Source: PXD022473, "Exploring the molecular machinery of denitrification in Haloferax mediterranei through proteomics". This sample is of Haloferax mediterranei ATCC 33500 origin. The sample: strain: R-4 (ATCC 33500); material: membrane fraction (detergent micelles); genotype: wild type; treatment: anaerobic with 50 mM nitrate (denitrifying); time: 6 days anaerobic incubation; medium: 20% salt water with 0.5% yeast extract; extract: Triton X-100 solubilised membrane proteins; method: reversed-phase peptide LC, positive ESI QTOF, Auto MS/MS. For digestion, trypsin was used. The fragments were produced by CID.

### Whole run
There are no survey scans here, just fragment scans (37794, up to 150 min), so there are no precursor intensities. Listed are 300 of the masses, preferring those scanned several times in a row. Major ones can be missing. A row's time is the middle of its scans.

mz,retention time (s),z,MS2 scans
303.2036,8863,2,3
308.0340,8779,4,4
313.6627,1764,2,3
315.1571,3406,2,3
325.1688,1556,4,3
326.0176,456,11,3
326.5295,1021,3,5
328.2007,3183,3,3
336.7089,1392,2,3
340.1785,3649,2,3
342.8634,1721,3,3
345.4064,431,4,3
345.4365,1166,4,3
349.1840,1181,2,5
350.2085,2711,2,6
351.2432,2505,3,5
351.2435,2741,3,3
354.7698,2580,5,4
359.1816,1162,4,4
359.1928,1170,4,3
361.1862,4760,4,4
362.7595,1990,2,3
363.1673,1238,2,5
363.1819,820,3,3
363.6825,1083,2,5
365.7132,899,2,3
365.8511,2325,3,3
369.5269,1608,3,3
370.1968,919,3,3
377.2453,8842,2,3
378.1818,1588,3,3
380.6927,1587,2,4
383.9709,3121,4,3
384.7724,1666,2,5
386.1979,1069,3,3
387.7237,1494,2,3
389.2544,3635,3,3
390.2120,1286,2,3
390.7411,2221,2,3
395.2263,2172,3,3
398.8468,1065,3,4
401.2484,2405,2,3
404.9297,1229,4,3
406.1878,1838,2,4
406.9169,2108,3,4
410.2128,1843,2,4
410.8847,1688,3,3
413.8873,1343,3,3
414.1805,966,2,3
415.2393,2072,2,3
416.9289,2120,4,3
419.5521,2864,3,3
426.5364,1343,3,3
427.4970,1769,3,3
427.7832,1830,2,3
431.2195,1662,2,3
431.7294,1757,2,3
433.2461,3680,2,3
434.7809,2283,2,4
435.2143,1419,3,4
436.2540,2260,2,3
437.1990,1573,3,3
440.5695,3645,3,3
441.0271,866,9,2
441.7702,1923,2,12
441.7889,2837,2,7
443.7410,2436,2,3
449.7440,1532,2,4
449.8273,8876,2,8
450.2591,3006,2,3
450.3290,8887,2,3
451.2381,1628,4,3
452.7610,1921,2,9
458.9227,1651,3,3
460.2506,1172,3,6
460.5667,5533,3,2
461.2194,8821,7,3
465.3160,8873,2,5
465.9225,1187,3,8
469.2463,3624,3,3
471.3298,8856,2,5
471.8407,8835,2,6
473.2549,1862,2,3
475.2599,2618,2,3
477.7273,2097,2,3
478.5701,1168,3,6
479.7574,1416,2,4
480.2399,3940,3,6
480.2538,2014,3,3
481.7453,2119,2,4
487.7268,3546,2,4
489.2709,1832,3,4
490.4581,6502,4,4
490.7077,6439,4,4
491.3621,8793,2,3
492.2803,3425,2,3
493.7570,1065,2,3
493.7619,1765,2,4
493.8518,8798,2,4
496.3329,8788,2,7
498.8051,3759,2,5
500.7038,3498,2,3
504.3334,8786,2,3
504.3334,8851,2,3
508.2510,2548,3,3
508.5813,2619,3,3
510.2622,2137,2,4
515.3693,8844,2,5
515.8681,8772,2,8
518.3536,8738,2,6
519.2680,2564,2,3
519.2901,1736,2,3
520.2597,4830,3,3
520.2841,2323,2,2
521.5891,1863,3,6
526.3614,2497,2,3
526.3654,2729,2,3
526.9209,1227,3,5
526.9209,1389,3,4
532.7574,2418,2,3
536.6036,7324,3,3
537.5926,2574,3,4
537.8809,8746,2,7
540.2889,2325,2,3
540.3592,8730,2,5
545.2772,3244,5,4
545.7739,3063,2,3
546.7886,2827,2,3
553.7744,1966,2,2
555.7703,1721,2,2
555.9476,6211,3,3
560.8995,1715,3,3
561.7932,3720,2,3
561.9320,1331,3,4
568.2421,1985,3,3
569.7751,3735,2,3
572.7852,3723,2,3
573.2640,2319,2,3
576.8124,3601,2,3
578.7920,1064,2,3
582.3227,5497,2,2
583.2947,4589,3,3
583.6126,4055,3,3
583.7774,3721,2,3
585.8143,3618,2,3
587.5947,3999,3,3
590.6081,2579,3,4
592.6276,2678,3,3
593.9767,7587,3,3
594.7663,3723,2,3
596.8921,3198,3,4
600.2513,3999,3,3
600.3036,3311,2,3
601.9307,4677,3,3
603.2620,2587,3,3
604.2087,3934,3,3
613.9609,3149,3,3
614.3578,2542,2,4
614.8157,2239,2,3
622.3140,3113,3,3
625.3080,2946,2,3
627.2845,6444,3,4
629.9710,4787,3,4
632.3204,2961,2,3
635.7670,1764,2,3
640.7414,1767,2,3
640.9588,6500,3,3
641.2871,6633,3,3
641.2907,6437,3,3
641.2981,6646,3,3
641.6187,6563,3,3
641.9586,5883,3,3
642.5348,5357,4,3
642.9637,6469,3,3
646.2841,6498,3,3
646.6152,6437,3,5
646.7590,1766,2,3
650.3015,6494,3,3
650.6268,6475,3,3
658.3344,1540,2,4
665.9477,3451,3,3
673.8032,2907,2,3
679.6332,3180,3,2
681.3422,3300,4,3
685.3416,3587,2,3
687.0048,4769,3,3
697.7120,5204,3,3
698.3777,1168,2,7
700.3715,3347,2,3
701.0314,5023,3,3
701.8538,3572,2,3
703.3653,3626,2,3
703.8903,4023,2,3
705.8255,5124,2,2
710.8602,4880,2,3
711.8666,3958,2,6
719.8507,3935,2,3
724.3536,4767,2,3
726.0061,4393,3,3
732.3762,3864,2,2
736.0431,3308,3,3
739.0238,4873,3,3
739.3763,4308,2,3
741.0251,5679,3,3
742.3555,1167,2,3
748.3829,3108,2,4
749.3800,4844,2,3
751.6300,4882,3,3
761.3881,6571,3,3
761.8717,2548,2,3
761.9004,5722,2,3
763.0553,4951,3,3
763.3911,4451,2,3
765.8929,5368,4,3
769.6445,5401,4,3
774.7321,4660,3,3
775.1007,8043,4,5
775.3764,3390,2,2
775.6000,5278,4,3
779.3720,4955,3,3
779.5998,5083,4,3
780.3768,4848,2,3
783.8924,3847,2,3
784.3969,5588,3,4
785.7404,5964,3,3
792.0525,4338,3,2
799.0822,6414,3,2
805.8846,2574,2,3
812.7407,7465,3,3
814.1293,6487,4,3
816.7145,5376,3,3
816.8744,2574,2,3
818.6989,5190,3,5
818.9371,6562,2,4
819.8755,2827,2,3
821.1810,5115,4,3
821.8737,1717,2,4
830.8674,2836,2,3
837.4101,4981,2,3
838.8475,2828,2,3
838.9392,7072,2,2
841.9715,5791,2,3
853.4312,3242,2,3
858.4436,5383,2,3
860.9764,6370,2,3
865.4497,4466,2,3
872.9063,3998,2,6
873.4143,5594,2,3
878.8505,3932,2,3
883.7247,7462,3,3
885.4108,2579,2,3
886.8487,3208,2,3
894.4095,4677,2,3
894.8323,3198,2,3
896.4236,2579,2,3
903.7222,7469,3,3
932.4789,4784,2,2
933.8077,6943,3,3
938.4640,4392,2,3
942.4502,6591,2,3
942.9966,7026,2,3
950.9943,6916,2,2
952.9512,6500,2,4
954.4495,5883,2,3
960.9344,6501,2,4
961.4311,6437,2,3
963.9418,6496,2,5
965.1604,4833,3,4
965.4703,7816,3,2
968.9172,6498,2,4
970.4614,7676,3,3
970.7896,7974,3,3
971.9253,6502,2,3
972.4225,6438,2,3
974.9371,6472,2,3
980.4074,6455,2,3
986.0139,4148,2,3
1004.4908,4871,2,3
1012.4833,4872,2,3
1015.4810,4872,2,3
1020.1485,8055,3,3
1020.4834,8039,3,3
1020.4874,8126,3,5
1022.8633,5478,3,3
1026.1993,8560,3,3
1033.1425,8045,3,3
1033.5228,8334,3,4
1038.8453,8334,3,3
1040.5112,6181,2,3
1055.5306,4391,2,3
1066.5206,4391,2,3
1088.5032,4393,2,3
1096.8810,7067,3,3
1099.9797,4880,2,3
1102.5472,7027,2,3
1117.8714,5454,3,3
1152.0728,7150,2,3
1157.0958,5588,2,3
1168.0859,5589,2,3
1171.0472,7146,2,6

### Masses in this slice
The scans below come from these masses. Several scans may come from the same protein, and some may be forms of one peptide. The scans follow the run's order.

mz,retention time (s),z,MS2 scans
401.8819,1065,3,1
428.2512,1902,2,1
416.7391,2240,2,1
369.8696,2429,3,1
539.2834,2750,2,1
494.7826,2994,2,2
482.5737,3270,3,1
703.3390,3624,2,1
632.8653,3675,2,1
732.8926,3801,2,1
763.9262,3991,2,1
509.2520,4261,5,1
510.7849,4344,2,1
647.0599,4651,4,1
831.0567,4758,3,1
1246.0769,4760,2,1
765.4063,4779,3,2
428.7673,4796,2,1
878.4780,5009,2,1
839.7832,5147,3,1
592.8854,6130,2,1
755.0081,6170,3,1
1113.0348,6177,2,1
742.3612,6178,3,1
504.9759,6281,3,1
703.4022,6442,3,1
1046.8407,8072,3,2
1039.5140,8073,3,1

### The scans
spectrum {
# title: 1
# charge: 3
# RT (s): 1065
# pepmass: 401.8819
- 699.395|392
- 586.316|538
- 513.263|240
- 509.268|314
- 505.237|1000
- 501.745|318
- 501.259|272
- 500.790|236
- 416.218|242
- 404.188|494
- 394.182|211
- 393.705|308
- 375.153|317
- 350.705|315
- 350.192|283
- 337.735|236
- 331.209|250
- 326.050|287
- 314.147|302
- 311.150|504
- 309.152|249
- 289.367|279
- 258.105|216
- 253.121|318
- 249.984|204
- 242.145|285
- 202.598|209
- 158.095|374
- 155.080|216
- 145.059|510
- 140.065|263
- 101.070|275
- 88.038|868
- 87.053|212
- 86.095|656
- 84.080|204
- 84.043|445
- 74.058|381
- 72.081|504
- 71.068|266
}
Proposed sequence: TKDAAVITGGDR
Chance of being right: 90%
What each peak is: 72.081 Imm-V | 84.080 Imm-K-NH3 | 86.095 Imm-L/I | 88.038 Imm-D | 158.095 y1-NH3 | 202.598 y4++ | 253.121 y5++ | 350.192 y7-H2O++ | 404.188 y4 | 416.218 b4 | 505.237 y5 | 586.316 b6 | 699.395 b7

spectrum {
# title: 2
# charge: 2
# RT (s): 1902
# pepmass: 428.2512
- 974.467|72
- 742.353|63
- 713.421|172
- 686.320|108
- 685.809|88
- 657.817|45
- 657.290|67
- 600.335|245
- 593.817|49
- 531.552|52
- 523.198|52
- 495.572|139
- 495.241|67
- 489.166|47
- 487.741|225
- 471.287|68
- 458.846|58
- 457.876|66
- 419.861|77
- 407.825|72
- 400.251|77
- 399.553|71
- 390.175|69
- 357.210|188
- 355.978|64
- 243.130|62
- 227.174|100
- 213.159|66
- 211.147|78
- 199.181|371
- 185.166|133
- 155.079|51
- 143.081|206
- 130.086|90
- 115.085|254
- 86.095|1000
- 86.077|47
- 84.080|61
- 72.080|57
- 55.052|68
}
Proposed sequence: AALEAPGVK
Chance of being right: 99%
What each peak is: 72.080 Imm-V | 84.080 Imm-K-NH3 | 86.095 Imm-L/I | 115.085 a2 | 130.086 y1-NH3 | 143.081 b2 | 155.079 internal PG | 357.210 y7++ | 400.251 y4 | 471.287 y5 | 600.335 y6 | 713.421 y7

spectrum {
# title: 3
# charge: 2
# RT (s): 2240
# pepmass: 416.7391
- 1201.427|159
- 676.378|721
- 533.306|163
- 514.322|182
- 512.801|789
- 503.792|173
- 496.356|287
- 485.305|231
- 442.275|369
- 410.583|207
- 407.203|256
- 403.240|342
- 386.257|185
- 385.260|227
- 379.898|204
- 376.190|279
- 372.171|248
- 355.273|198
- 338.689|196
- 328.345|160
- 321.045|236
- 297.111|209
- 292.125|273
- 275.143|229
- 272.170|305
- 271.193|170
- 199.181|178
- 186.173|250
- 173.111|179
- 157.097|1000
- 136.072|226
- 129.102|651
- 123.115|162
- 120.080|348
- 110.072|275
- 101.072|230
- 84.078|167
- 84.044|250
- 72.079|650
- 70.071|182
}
Proposed sequence: GVYQIPR
Chance of being right: 70%
What each peak is: 72.079 Imm-V | 84.044 Imm-Q-NH3 | 101.072 Imm-Q | 129.102 a2 | 157.097 b2 | 272.170 y2 | 338.689 y5++ | 385.260 y3 | 676.378 y5

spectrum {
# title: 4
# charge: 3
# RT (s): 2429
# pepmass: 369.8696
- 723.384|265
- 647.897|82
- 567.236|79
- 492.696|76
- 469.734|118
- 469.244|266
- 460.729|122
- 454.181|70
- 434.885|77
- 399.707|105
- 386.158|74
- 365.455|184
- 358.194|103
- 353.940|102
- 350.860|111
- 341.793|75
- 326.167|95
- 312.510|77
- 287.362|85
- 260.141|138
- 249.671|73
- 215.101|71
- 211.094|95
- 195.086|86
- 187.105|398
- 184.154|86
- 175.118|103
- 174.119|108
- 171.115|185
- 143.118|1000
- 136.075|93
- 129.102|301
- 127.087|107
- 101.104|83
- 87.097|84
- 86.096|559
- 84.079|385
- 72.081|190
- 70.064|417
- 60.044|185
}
Proposed sequence: GLDVGYMKPK
Chance of being right: 60%
What each peak is: 70.064 Imm-P | 72.081 Imm-V | 84.079 Imm-K-NH3 | 86.096 Imm-L/I | 129.102 y1-H2O | 136.075 Imm-Y | 143.118 a2 | 171.115 b2 | 215.101 internal DV | 260.141 internal MK | 350.860 y9+++ | 460.729 y8-NH3++ | 469.244 y8++ | 723.384 y6

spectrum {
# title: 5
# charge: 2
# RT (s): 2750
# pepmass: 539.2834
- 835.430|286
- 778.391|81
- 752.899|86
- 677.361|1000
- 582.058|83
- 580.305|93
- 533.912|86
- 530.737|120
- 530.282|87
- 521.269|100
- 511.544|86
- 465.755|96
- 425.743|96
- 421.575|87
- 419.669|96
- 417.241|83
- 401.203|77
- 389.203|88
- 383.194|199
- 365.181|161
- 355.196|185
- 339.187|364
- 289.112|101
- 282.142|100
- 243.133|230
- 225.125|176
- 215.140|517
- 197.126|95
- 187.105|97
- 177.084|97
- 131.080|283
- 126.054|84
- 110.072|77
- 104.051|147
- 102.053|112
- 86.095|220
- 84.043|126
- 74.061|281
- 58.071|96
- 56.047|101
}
Proposed sequence: EIGTPYLER
Chance of being right: 98%
What each peak is: 74.061 Imm-T | 84.043 Imm-E-H2O | 86.095 Imm-L/I | 102.053 a1 | 215.140 a2 | 225.125 b2-H2O | 243.133 b2 | 282.142 b3-H2O | 339.187 y5++ | 383.194 b4-H2O | 401.203 b4 | 417.241 y3 | 465.755 y8-H2O++ | 530.282 precursor-H2O++ | 580.305 y4 | 677.361 y5 | 835.430 y7

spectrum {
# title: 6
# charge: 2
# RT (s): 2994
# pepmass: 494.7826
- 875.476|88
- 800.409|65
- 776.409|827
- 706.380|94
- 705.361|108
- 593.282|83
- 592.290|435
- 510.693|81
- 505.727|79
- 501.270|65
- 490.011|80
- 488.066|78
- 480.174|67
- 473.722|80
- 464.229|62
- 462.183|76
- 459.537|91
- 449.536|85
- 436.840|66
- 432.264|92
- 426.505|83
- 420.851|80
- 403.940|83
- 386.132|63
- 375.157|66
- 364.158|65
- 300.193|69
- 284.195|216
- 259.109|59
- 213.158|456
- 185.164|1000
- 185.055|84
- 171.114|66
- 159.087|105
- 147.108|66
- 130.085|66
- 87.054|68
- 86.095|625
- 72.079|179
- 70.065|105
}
Proposed sequence: IVALC[+57.0215]GSLR
Chance of being right: 98%
What each peak is: 72.079 Imm-V | 86.095 Imm-L/I | 171.114 internal VA | 185.164 a2 | 213.158 b2 | 284.195 b3 | 432.264 y4 | 592.290 y5 | 705.361 y6 | 776.409 y7 | 875.476 y8

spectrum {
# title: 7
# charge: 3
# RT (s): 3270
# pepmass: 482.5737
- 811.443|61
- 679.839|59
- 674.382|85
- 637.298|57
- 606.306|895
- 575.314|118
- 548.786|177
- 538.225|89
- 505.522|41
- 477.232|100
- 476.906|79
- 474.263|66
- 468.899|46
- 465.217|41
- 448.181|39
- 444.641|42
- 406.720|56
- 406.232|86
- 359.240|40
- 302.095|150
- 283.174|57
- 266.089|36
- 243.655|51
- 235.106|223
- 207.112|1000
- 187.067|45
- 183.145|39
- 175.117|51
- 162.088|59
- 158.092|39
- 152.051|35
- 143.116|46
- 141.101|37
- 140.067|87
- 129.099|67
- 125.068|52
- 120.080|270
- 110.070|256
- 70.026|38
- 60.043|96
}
Proposed sequence: SFDADVHVTDAIR
Chance of being right: 99%
What each peak is: 110.070 Imm-H | 120.080 Imm-F | 158.092 y1-NH3 | 175.117 y1 | 207.112 a2 | 235.106 b2 | 359.240 y3 | 406.232 y7++ | 474.263 y4 | 476.906 precursor-NH3+++ | 548.786 y10++ | 575.314 y5 | 606.306 y11++ | 674.382 y6 | 679.839 y12++ | 811.443 y7

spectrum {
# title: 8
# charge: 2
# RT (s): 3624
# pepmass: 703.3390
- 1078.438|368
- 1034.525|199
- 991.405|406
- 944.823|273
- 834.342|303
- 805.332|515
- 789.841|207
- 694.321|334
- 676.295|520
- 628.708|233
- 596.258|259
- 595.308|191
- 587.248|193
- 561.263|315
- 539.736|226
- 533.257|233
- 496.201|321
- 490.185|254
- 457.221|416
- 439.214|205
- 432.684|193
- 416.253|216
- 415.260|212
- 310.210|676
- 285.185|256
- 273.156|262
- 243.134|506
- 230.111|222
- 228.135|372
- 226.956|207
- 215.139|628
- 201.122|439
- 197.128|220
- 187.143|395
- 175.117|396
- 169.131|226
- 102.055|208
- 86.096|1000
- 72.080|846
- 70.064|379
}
Proposed sequence: ITISWEDPSSDR
Chance of being right: 99%
What each peak is: 70.064 Imm-P | 86.096 Imm-L/I | 102.055 Imm-E | 175.117 y1 | 187.143 a2 | 197.128 b2-H2O | 201.122 internal IS | 215.139 b2 | 310.210 b3-H2O | 415.260 b4 | 496.201 y8++ | 539.736 y9++ | 561.263 y5 | 596.258 y10++ | 676.295 y6 | 694.321 precursor-H2O++ | 805.332 y7 | 991.405 y8 | 1078.438 y9

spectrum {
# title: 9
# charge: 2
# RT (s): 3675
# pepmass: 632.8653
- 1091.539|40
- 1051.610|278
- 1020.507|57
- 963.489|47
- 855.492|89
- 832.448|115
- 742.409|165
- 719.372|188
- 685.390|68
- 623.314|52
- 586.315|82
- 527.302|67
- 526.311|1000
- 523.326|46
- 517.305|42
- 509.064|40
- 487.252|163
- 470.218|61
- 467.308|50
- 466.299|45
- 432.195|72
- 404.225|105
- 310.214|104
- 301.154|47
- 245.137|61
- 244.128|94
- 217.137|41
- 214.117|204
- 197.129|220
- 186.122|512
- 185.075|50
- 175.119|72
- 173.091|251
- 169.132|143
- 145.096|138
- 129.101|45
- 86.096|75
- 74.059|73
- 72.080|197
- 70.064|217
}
Proposed sequence: NVPVLGVVPNEK
Chance of being right: 99%
What each peak is: 70.064 Imm-P | 72.080 Imm-V | 86.096 Imm-L/I | 129.101 y1-H2O | 169.132 internal VP-CO | 186.122 a2 | 197.129 internal VP | 214.117 b2 | 310.214 internal PVL | 466.299 internal PVLGV | 470.218 y4-NH3 | 487.252 y4 | 517.305 y10-H2O++ | 523.326 b5 | 526.311 y10++ | 586.315 y5 | 685.390 y6 | 742.409 y7 | 855.492 y8 | 1051.610 y10

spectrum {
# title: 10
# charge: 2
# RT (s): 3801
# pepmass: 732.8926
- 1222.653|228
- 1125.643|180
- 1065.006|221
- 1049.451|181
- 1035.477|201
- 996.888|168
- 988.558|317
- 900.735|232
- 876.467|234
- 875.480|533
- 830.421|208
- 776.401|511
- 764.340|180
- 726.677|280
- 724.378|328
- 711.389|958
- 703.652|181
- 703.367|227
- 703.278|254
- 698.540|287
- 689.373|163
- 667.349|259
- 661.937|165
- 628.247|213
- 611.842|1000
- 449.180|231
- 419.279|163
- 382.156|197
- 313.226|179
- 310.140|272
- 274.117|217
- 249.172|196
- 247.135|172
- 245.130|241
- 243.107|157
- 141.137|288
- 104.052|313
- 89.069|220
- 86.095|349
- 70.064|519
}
Proposed sequence: [+43.0058]-AQPHIVALC[+57.0215]GSLR
Chance of being right: 30%
What each peak is: 70.064 Imm-P | 86.095 Imm-L/I | 243.107 b2 | 611.842 y11++ | 667.349 y12-NH3++ | 689.373 b6 | 724.378 precursor-NH3++ | 776.401 y7 | 875.480 y8 | 988.558 y9 | 1222.653 y11

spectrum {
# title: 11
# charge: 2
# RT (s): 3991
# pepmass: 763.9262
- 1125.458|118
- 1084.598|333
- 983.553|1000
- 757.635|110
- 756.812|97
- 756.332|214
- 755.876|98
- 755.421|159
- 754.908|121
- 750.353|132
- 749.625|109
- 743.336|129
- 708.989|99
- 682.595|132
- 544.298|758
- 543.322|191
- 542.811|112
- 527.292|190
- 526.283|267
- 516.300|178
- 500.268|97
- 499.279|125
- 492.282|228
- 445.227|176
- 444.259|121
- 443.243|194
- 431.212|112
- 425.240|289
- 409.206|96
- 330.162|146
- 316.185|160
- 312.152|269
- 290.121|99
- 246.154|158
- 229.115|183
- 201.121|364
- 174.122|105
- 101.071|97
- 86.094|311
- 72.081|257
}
Proposed sequence: EVTLTPELTPTVAR
Chance of being right: 90%
What each peak is: 72.081 Imm-V | 86.094 Imm-L/I | 201.121 a2 | 229.115 b2 | 246.154 y2 | 312.152 b3-H2O | 316.185 internal TLT | 330.162 b3 | 425.240 b4-H2O | 443.243 b4 | 492.282 y9++ | 516.300 a5 | 526.283 b5-H2O | 542.811 y10++ | 543.322 y5 | 544.298 b5 | 754.908 precursor-H2O++ | 755.421 precursor-NH3++ | 983.553 y9 | 1084.598 y10

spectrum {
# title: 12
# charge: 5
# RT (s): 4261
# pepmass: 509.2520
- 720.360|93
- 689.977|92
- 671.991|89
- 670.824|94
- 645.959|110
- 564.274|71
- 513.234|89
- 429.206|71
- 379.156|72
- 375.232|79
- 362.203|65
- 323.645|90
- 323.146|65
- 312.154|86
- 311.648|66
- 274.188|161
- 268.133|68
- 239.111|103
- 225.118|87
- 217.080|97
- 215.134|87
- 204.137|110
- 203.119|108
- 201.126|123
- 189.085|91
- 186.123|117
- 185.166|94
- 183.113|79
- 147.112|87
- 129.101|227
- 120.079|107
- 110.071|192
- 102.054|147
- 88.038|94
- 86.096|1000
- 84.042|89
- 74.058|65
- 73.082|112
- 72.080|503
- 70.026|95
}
Proposed sequence: GKENTDELSEVITHHFDDISAGK
Chance of being right: 90%
What each peak is: 72.080 Imm-V | 73.082 Imm-V 13C | 74.058 Imm-T | 86.096 Imm-L/I | 88.038 Imm-D | 102.054 Imm-E | 110.071 Imm-H | 120.079 Imm-F | 129.101 y1-H2O | 147.112 y1 | 186.123 b2 | 189.085 internal TD-CO | 204.137 y2 | 217.080 internal TD | 239.111 internal TH | 323.146 b6++ | 362.203 y4 | 379.156 b7-NH3++ | 429.206 b4 | 513.234 b5-NH3 | 564.274 b15+++ | 670.824 y12++ | 689.977 b18+++ | 720.360 y13++

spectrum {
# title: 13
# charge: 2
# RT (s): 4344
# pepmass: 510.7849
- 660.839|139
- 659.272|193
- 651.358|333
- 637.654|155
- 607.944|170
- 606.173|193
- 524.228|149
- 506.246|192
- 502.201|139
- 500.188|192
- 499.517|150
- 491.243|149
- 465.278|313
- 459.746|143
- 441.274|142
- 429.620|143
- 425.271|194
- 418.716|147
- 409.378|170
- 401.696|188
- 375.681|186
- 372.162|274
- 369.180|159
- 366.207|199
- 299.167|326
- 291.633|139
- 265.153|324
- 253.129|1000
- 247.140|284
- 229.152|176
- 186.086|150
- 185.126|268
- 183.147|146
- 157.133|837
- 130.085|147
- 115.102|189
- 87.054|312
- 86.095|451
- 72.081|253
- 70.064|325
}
Proposed sequence: ALNAWVLPH
Chance of being right: 99%
What each peak is: 70.064 Imm-P | 72.081 Imm-V | 86.095 Imm-L/I | 87.054 Imm-N | 157.133 a2 | 185.126 b2 | 186.086 internal NA | 253.129 y2 | 299.167 b3 | 366.207 y3 | 372.162 internal NAW | 418.716 y7++ | 465.278 y4 | 651.358 y5

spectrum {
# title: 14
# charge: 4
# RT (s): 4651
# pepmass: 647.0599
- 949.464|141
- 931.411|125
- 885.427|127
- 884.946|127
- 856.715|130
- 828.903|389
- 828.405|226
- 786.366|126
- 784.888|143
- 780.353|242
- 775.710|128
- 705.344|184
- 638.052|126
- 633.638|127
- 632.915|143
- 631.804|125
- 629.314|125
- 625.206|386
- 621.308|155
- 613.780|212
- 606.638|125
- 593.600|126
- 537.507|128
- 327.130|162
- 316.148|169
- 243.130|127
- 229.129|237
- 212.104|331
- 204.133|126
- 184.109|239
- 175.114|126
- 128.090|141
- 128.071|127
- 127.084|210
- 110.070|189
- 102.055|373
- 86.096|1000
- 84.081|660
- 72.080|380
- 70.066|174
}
Proposed sequence: GK[+43.0058]ENTDELSEVITHHFDDISAGK
Chance of being right: 40%
What each peak is: 72.080 Imm-V | 84.081 Imm-K-NH3 | 86.096 Imm-L/I | 102.055 Imm-E | 110.070 Imm-H | 204.133 y2 | 212.104 b2-NH3 | 229.129 b2 | 316.148 internal SEV | 705.344 y7 | 784.888 y14++ | 786.366 y21+++ | 828.405 y15++ | 828.903 y15++ 13C | 884.946 y16++ | 949.464 y17++

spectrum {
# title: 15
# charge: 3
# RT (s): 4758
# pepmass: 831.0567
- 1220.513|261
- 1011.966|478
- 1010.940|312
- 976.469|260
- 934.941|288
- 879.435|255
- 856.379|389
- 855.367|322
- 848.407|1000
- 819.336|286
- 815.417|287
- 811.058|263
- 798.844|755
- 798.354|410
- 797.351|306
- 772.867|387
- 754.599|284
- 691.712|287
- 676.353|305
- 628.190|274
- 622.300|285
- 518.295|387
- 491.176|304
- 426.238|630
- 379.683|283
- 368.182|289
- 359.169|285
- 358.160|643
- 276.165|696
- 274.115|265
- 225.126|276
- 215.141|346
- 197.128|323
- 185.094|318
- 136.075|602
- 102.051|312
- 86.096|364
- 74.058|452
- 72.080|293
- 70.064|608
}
Proposed sequence: ELDLPTLNPDYDEQGDSAELTR
Chance of being right: 90%
What each peak is: 70.064 Imm-P | 74.058 Imm-T | 86.096 Imm-L/I | 136.075 Imm-Y | 215.141 a2 | 225.126 b2-H2O | 276.165 y2 | 358.160 b3 | 491.176 internal PDYD | 518.295 y4 | 676.353 y6 | 798.354 y14++ | 848.407 y8 | 855.367 y15++ | 879.435 b8-NH3 | 976.469 y9 | 1010.940 y18++

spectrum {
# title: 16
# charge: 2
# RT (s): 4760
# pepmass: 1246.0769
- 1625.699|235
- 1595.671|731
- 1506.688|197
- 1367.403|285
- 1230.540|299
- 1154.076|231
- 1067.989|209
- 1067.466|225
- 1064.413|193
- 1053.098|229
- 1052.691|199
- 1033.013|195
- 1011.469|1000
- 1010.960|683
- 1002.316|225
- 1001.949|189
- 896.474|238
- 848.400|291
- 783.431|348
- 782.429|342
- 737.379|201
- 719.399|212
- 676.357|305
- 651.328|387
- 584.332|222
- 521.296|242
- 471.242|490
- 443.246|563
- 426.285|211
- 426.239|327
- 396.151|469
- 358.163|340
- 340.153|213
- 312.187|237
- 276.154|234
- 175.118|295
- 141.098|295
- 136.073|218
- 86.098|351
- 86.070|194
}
Same neutral mass as scan 15, at another charge and at about the same time. Shared peaks include that scan's b3, y6, y8 and y18++.
Proposed sequence: ELDLPTLNPDYDEQGDSAELTR
Chance of being right: 90%
What each peak is: 86.098 Imm-L/I | 136.073 Imm-Y | 175.118 y1 | 312.187 internal LPT | 340.153 b3-H2O | 358.163 b3 | 443.246 a4 | 471.242 b4 | 651.328 b6-H2O | 676.357 y6 | 782.429 b7 | 783.431 b7 13C | 848.400 y8 | 896.474 b8 | 1001.949 y18-H2O++ | 1010.960 y18++ | 1011.469 y18++ 13C | 1595.671 y14 | 1625.699 b14-H2O

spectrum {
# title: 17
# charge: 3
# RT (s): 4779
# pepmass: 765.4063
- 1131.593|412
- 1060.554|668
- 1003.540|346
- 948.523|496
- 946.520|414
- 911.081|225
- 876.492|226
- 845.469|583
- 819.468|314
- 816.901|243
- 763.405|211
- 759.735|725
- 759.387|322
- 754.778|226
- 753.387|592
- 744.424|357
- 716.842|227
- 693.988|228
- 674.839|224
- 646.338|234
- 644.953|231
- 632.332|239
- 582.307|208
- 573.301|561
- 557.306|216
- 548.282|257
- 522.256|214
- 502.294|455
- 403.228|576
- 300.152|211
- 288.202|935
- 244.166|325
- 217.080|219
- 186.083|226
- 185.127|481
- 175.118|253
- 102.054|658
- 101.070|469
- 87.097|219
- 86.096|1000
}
Proposed sequence: LALEHALAGASEAGGTTELVDLR
Chance of being right: 99%
What each peak is: 86.096 Imm-L/I | 87.097 Imm-L/I 13C | 102.054 Imm-E | 175.118 y1 | 185.127 b2 | 217.080 internal SE | 288.202 y2 | 403.228 y3 | 502.294 y4 | 557.306 y11-H2O++ | 573.301 b12-H2O++ | 582.307 b12++ | 646.338 b14++ | 674.839 b15++ | 744.424 y6 | 759.387 precursor-H2O+++ | 759.735 precursor-NH3+++ | 819.468 b8 | 845.469 y7 | 876.492 b9 | 946.520 y8 | 1003.540 y9 | 1060.554 y10 | 1131.593 y11

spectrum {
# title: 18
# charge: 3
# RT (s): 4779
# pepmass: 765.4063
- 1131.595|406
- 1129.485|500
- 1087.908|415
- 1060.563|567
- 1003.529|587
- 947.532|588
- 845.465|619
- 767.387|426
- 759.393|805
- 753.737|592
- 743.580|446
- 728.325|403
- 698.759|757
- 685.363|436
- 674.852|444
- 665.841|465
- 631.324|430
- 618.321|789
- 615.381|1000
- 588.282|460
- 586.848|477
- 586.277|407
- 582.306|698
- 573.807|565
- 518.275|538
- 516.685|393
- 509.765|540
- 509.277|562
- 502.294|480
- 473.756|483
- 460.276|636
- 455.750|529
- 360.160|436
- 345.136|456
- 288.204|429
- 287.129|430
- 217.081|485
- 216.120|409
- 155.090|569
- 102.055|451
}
The same precursor as scan 17 and at about the same time. Shared peaks include that scan's b12++, b15++, y2, y4, y7, y9, y10 and y11.
Proposed sequence: LALEHALAGASEAGGTTELVDLR
Chance of being right: 90%
What each peak is: 102.055 Imm-E | 288.204 y2 | 473.756 y8++ | 502.294 y4 | 582.306 b12++ | 615.381 y5 | 665.841 b15-H2O++ | 674.852 b15++ | 759.393 precursor-H2O+++ | 845.465 y7 | 947.532 b10 | 1003.529 y9 | 1060.563 y10 | 1131.595 y11

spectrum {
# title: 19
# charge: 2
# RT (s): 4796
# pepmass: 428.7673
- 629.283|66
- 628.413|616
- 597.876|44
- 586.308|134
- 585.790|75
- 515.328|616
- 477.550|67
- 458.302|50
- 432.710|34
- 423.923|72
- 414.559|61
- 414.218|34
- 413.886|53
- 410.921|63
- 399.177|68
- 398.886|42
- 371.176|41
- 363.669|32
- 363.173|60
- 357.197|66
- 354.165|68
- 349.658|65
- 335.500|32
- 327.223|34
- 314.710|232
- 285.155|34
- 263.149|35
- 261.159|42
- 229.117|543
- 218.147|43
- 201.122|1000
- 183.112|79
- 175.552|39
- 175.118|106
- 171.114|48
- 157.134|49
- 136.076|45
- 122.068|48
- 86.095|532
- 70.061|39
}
Proposed sequence: DILGGLLR
Chance of being right: 95%
What each peak is: 86.095 Imm-L/I | 171.114 internal LG | 175.118 y1 | 201.122 a2 | 229.117 b2 | 314.710 y6++ | 458.302 y4 | 515.328 y5 | 628.413 y6

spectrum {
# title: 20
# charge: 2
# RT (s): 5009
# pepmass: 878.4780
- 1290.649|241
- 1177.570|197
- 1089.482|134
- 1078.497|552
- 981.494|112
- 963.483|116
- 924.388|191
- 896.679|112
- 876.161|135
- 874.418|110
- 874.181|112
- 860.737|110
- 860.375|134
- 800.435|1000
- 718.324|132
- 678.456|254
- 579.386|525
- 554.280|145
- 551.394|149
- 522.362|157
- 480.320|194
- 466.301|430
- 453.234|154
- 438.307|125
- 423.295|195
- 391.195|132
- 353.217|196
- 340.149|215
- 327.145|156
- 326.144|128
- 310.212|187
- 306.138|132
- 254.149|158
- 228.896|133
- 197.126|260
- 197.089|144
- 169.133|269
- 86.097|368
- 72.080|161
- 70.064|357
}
Proposed sequence: GVPVLLVN[+0.9840]GDTLSVTDR
Chance of being right: 98%
What each peak is: 70.064 Imm-P | 72.080 Imm-V | 86.097 Imm-L/I | 254.149 b3 | 310.212 internal PVL | 353.217 b4 | 391.195 y3 | 423.295 internal PVLL | 438.307 a5 | 466.301 b5 | 522.362 internal PVLLV | 551.394 a6 | 579.386 b6 | 678.456 b7 | 800.435 y15++ | 963.483 y9 | 1078.497 y10 | 1177.570 y11 | 1290.649 y12

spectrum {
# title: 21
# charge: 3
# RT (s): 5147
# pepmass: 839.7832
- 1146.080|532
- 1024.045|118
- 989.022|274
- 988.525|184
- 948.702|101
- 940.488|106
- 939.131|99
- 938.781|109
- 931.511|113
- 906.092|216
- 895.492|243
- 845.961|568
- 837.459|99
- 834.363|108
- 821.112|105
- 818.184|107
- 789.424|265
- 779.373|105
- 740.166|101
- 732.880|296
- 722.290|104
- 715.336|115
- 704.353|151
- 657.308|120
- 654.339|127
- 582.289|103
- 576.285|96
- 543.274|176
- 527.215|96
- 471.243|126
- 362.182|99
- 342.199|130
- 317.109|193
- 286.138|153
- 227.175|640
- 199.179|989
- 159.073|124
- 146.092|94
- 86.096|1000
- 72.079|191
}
Proposed sequence: IIDEADAVILGTPVYHGSYSGVLK
Chance of being right: 90%
What each peak is: 72.079 Imm-V | 86.096 Imm-L/I | 199.179 a2 | 227.175 b2 | 286.138 internal DAV | 342.199 b3 | 471.243 b4 | 657.308 b6 | 732.880 y14++ | 789.424 y15++ | 837.459 y16-NH3++ | 845.961 y16++ | 895.492 y17++ | 940.488 b9 | 988.525 y19++ | 989.022 y19++ 13C | 1024.045 y20++ | 1146.080 y22++

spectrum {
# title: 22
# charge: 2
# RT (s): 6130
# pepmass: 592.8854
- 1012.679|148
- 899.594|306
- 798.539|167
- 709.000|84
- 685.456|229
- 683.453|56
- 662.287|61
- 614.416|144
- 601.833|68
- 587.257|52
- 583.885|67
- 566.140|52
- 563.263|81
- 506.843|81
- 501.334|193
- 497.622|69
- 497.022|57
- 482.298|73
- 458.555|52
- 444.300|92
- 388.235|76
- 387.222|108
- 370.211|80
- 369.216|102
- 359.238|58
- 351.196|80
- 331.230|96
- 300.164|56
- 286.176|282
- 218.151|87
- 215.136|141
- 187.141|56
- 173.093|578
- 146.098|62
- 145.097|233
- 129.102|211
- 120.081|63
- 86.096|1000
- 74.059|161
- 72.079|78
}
Proposed sequence: TAITLALGLLAK
Chance of being right: 99%
What each peak is: 74.059 a1 | 86.096 Imm-L/I | 129.102 y1-H2O | 145.097 a2 | 146.098 a2 13C | 173.093 b2 | 218.151 y2 | 286.176 b3 | 331.230 y3 | 369.216 b4-H2O | 387.222 b4 | 482.298 b5-H2O | 501.334 y5 | 506.843 y10++ | 583.885 precursor-H2O++ | 614.416 y6 | 685.456 y7 | 798.539 y8 | 899.594 y9 | 1012.679 y10

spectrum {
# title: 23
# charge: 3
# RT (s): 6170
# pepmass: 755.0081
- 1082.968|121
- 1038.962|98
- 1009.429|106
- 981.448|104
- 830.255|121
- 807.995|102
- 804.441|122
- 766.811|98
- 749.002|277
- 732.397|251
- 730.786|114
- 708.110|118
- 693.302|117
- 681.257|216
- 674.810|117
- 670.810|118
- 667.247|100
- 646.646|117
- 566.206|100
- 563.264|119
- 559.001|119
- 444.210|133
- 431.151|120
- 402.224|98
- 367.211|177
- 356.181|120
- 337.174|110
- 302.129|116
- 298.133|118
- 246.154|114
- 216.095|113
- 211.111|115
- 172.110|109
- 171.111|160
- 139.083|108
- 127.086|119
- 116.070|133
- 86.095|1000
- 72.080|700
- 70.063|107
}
Proposed sequence: VSDAAYDELETEVAPFLEAR and a calcium ion in place of two protons (+37.947 Da), position not fixed by the fragments
Chance of being right: 40%
What each peak is: 70.063 Imm-P | 72.080 Imm-V | 86.095 Imm-L/I | 246.154 y2 | 302.129 b3 | 402.224 y7++ | 444.210 b5 | 732.397 y6 | 749.002 precursor-H2O+++ | 981.448 y17++ | 1038.962 y18++

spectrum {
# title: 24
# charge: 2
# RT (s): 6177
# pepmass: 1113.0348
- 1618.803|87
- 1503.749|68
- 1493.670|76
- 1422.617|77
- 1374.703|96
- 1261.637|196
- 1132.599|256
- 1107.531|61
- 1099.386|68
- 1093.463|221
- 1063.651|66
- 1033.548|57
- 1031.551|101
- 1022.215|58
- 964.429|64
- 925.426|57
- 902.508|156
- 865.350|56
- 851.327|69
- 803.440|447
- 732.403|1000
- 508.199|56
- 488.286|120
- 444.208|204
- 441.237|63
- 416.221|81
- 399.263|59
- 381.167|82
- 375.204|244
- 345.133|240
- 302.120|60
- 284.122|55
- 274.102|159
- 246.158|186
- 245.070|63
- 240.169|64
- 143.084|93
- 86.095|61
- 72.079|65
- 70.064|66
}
Proposed sequence: VSDAAYDELETEVAPFLEAR
Chance of being right: 99%
What each peak is: 70.064 Imm-P | 72.079 Imm-V | 86.095 Imm-L/I | 246.158 y2 | 274.102 internal SDA | 284.122 b3-H2O | 375.204 y3 | 444.208 b5 | 488.286 y4 | 732.403 y6 | 803.440 y7 | 851.327 b8 | 902.508 y8 | 964.429 b9 | 1031.551 y9 | 1093.463 b10 | 1132.599 y10 | 1261.637 y11 | 1374.703 y12 | 1422.617 b13 | 1493.670 b14 | 1503.749 y13 | 1618.803 y14

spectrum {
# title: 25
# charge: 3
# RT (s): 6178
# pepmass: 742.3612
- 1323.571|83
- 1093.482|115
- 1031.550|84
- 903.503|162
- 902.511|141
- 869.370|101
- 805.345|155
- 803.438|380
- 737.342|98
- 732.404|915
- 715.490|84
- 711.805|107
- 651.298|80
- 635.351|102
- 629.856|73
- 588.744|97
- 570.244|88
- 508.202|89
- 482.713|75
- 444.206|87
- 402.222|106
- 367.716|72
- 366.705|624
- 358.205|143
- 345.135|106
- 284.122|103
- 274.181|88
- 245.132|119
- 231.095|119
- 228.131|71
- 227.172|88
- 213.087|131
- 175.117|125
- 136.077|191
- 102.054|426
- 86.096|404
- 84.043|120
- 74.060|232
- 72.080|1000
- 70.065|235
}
Same neutral mass as scan 24, in a different charge state and at about the same time. The peaks in common include that scan's b5, b10, y6, y7, y8 and y9.
Proposed sequence: VSDAAYDELETEVAPFLEAR
Chance of being right: 90%
What each peak is: 70.065 Imm-P | 72.080 Imm-V | 74.060 Imm-T | 84.043 Imm-E-H2O | 86.096 Imm-L/I | 102.054 Imm-E | 136.077 Imm-Y | 175.117 y1 | 213.087 internal ET-H2O | 231.095 internal ET | 284.122 b3-H2O | 366.705 y6++ | 402.222 y7++ | 444.206 b5 | 635.351 y5 | 732.404 y6 | 803.438 y7 | 902.511 y8 | 1031.550 y9 | 1093.482 b10 | 1323.571 b12

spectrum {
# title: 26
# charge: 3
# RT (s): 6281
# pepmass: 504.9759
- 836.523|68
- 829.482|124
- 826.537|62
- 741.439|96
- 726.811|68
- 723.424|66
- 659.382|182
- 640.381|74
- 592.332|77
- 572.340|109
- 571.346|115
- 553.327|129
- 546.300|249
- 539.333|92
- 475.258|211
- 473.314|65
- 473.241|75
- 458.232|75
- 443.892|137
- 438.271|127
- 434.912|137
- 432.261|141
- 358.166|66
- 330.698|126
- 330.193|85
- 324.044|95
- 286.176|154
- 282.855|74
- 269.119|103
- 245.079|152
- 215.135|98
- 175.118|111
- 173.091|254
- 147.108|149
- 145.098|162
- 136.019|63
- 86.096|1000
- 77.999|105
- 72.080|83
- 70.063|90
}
Relative to scan 22, the neutral mass is about 328.15 Da heavier. Shared peaks include scan 22's b2 and b3. Shifted by that mass: that scan's y2 to 546.300 (y4 here), y3 to 659.382 (y5 here), y5 to 829.482 (y7 here).
Proposed sequence: TAITLALGLLAK[+43.0058]ER
Chance of being right: 90%
What each peak is: 86.096 Imm-L/I | 145.098 a2 | 173.091 b2 | 175.118 y1 | 286.176 b3 | 330.193 y5++ | 458.232 y3-NH3 | 475.258 y3 | 546.300 y4 | 553.327 b6-H2O | 571.346 b6 | 659.382 y5 | 723.424 b8-H2O | 741.439 b8 | 829.482 y7 | 836.523 b9-H2O

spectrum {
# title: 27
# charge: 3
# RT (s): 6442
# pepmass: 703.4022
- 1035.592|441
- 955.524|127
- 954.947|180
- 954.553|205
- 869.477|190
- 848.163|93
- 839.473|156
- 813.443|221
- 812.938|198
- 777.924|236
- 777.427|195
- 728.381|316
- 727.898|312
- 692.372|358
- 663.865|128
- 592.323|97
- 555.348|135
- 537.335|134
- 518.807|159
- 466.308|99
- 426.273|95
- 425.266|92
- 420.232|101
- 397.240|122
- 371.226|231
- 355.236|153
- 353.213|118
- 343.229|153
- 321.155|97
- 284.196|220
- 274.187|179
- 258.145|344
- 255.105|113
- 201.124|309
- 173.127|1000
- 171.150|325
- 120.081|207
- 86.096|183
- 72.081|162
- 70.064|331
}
Proposed sequence: TVGLLAVAGGSFPVTALEHLR
Chance of being right: 99%
What each peak is: 70.064 Imm-P | 72.081 Imm-V | 86.096 Imm-L/I | 120.081 Imm-F | 173.127 a2 | 201.124 b2 | 258.145 b3 | 284.196 internal GLL | 353.213 b4-H2O | 355.236 internal GLLA | 371.226 b4 | 420.232 y7++ | 425.266 y3 | 466.308 b5-H2O | 537.335 b6-H2O | 555.348 b6 | 663.865 y12++ | 692.372 y13++ | 727.898 y14++ | 777.427 y15++ | 777.924 y15++ 13C | 812.938 y16++ | 813.443 y16++ 13C | 839.473 y7 | 869.477 y17++ | 954.553 y19++ | 1035.592 y9

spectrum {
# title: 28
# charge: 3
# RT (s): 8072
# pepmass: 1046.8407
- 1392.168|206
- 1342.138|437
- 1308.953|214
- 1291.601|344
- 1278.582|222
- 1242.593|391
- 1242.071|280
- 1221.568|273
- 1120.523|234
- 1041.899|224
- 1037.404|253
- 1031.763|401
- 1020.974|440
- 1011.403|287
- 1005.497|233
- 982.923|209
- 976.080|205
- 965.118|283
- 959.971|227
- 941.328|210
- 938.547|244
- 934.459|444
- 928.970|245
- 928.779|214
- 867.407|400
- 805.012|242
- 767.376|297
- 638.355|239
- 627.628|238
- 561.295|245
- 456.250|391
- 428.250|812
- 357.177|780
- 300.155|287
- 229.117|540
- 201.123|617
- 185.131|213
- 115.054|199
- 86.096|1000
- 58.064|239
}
Proposed sequence: DLAGVTVEELANELGAELATDAPTDAFVER with a sodium ion in place of a proton (+21.982 Da) (unlocalised)
Chance of being right: 40%
What each peak is: 86.096 Imm-L/I | 201.123 a2 | 229.117 b2 | 300.155 b3 | 357.177 b4 | 428.250 a5 | 456.250 b5 | 638.355 b7-H2O | 934.459 y8 | 1005.497 y9 | 1020.974 y19++ | 1120.523 y10 | 1221.568 y11 | 1242.071 y23++ | 1291.601 y24++ | 1342.138 y25++

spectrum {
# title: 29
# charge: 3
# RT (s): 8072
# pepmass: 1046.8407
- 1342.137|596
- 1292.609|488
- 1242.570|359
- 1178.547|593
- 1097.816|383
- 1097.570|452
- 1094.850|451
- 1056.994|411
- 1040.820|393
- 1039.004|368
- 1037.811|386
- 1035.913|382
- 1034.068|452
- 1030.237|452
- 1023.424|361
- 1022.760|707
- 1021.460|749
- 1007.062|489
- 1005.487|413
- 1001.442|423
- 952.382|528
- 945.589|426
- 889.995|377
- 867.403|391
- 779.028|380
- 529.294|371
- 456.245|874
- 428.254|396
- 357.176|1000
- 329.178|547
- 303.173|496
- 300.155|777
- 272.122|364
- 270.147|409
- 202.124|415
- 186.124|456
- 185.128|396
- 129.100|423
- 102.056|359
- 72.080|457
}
Proposed sequence: DLAGVTVEELANELGAELATDAPTDAFVER with a sodium ion in place of a proton (+21.982 Da); the site is not settled
Chance of being right: 40%
What each peak is: 72.080 Imm-V | 102.056 Imm-E | 300.155 b3 | 357.176 b4 | 456.245 b5 | 1292.609 y12 | 1342.137 y25++

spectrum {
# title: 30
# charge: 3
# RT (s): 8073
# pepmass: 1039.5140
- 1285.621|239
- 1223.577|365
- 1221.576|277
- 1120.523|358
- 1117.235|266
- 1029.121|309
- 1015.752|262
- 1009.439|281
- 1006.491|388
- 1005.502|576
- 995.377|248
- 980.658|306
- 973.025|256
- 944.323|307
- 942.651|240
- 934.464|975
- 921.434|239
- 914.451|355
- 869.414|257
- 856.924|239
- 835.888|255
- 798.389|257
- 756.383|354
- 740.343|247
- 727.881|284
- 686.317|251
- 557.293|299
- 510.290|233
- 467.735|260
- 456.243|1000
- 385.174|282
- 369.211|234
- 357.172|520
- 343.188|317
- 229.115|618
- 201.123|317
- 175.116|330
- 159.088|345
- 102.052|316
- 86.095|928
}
Proposed sequence: DLAGVTVEELANELGAELATDAPTDAFVER
Chance of being right: 90%
What each peak is: 86.095 Imm-L/I | 175.116 y1 | 201.123 a2 | 229.115 b2 | 357.172 b4 | 385.174 internal TDAP | 456.243 b5 | 467.735 y8++ | 557.293 b6 | 914.451 b9 | 934.464 y8 | 1005.502 y9 | 1120.523 y10 | 1221.576 y11

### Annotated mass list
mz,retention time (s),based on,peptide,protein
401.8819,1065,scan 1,TKDAAVITGGDR,pta
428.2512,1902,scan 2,AALEAPGVK,pta
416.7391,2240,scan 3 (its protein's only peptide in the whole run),GVYQIPR (uncertain),"Uncharacterized protein (I3R8F0), if the peptide is right (rests on one peptide)"
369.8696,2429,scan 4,GLDVGYMKPK (uncertain),"pta, if the peptide is right"
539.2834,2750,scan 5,EIGTPYLER,hisS
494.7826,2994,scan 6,IVALC[+57.0215]GSLR,ssuE1
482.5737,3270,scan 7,SFDADVHVTDAIR,hisS
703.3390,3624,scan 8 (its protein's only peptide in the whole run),ITISWEDPSSDR,Type IV pilin (I3RAY1) (rests on one peptide)
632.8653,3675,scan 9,NVPVLGVVPNEK,pta
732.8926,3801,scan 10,[+43.0058]-AQPHIVALC[+57.0215]GSLR (only a guess),"ssuE1, if the peptide is right"
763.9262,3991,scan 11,EVTLTPELTPTVAR,hisS
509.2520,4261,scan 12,GKENTDELSEVITHHFDDISAGK,pta
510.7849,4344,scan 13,ALNAWVLPH,ssuE1
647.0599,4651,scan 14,GK[+43.0058]ENTDELSEVITHHFDDISAGK (only a guess),"pta, if the peptide is right"
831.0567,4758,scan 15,ELDLPTLNPDYDEQGDSAELTR,ssuE1
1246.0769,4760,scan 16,ELDLPTLNPDYDEQGDSAELTR,ssuE1
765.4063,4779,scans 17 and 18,LALEHALAGASEAGGTTELVDLR,ssuE1
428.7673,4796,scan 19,DILGGLLR,hisS
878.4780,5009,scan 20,GVPVLLVN[+0.9840]GDTLSVTDR,pta
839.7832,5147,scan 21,IIDEADAVILGTPVYHGSYSGVLK,ssuE1
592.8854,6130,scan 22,TAITLALGLLAK,pta
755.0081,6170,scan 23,"VSDAAYDELETEVAPFLEAR, carrying a calcium ion in place of two protons (+37.947 Da) at an undetermined site (only a guess)","pta, if the peptide is right"
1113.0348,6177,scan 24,VSDAAYDELETEVAPFLEAR,pta
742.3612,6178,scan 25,VSDAAYDELETEVAPFLEAR,pta
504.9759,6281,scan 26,TAITLALGLLAK[+43.0058]ER,pta
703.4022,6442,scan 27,TVGLLAVAGGSFPVTALEHLR,ssuE1
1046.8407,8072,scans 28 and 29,DLAGVTVEELANELGAELATDAPTDAFVER with a sodium ion in place of a proton (+21.982 Da) (unlocalised) (only a guess),"pta, if the peptide is right"
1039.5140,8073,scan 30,DLAGVTVEELANELGAELATDAPTDAFVER,pta

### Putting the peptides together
- Scans 1, 2, 9, 12, 20, 22, 24, 25, 26 and 30: 9 peptides of Cobyrinic acid ac-diamide synthase (pta, I3R3A5). These scans cover residues 16-29, 87-109, 176-237, 255-266, 272-280 and 302-318 of its 364 residues. Scans 4, 14, 23, 28 and 29 may belong here too.
- Scans 5, 7, 11 and 19: 4 peptides of Histidine--tRNA ligase (hisS, I3R5X3). These scans cover residues 37-45, 71-84 and 164-184 of its 431 residues.
- Scans 6, 13, 15, 16, 17, 18, 21 and 27: 6 peptides of FMN reductase (ssuE1, I3R8J6). These scans cover residues 6-14, 21-89, 104-124 and 129-137 of its 192 residues. Scan 10 may belong here too.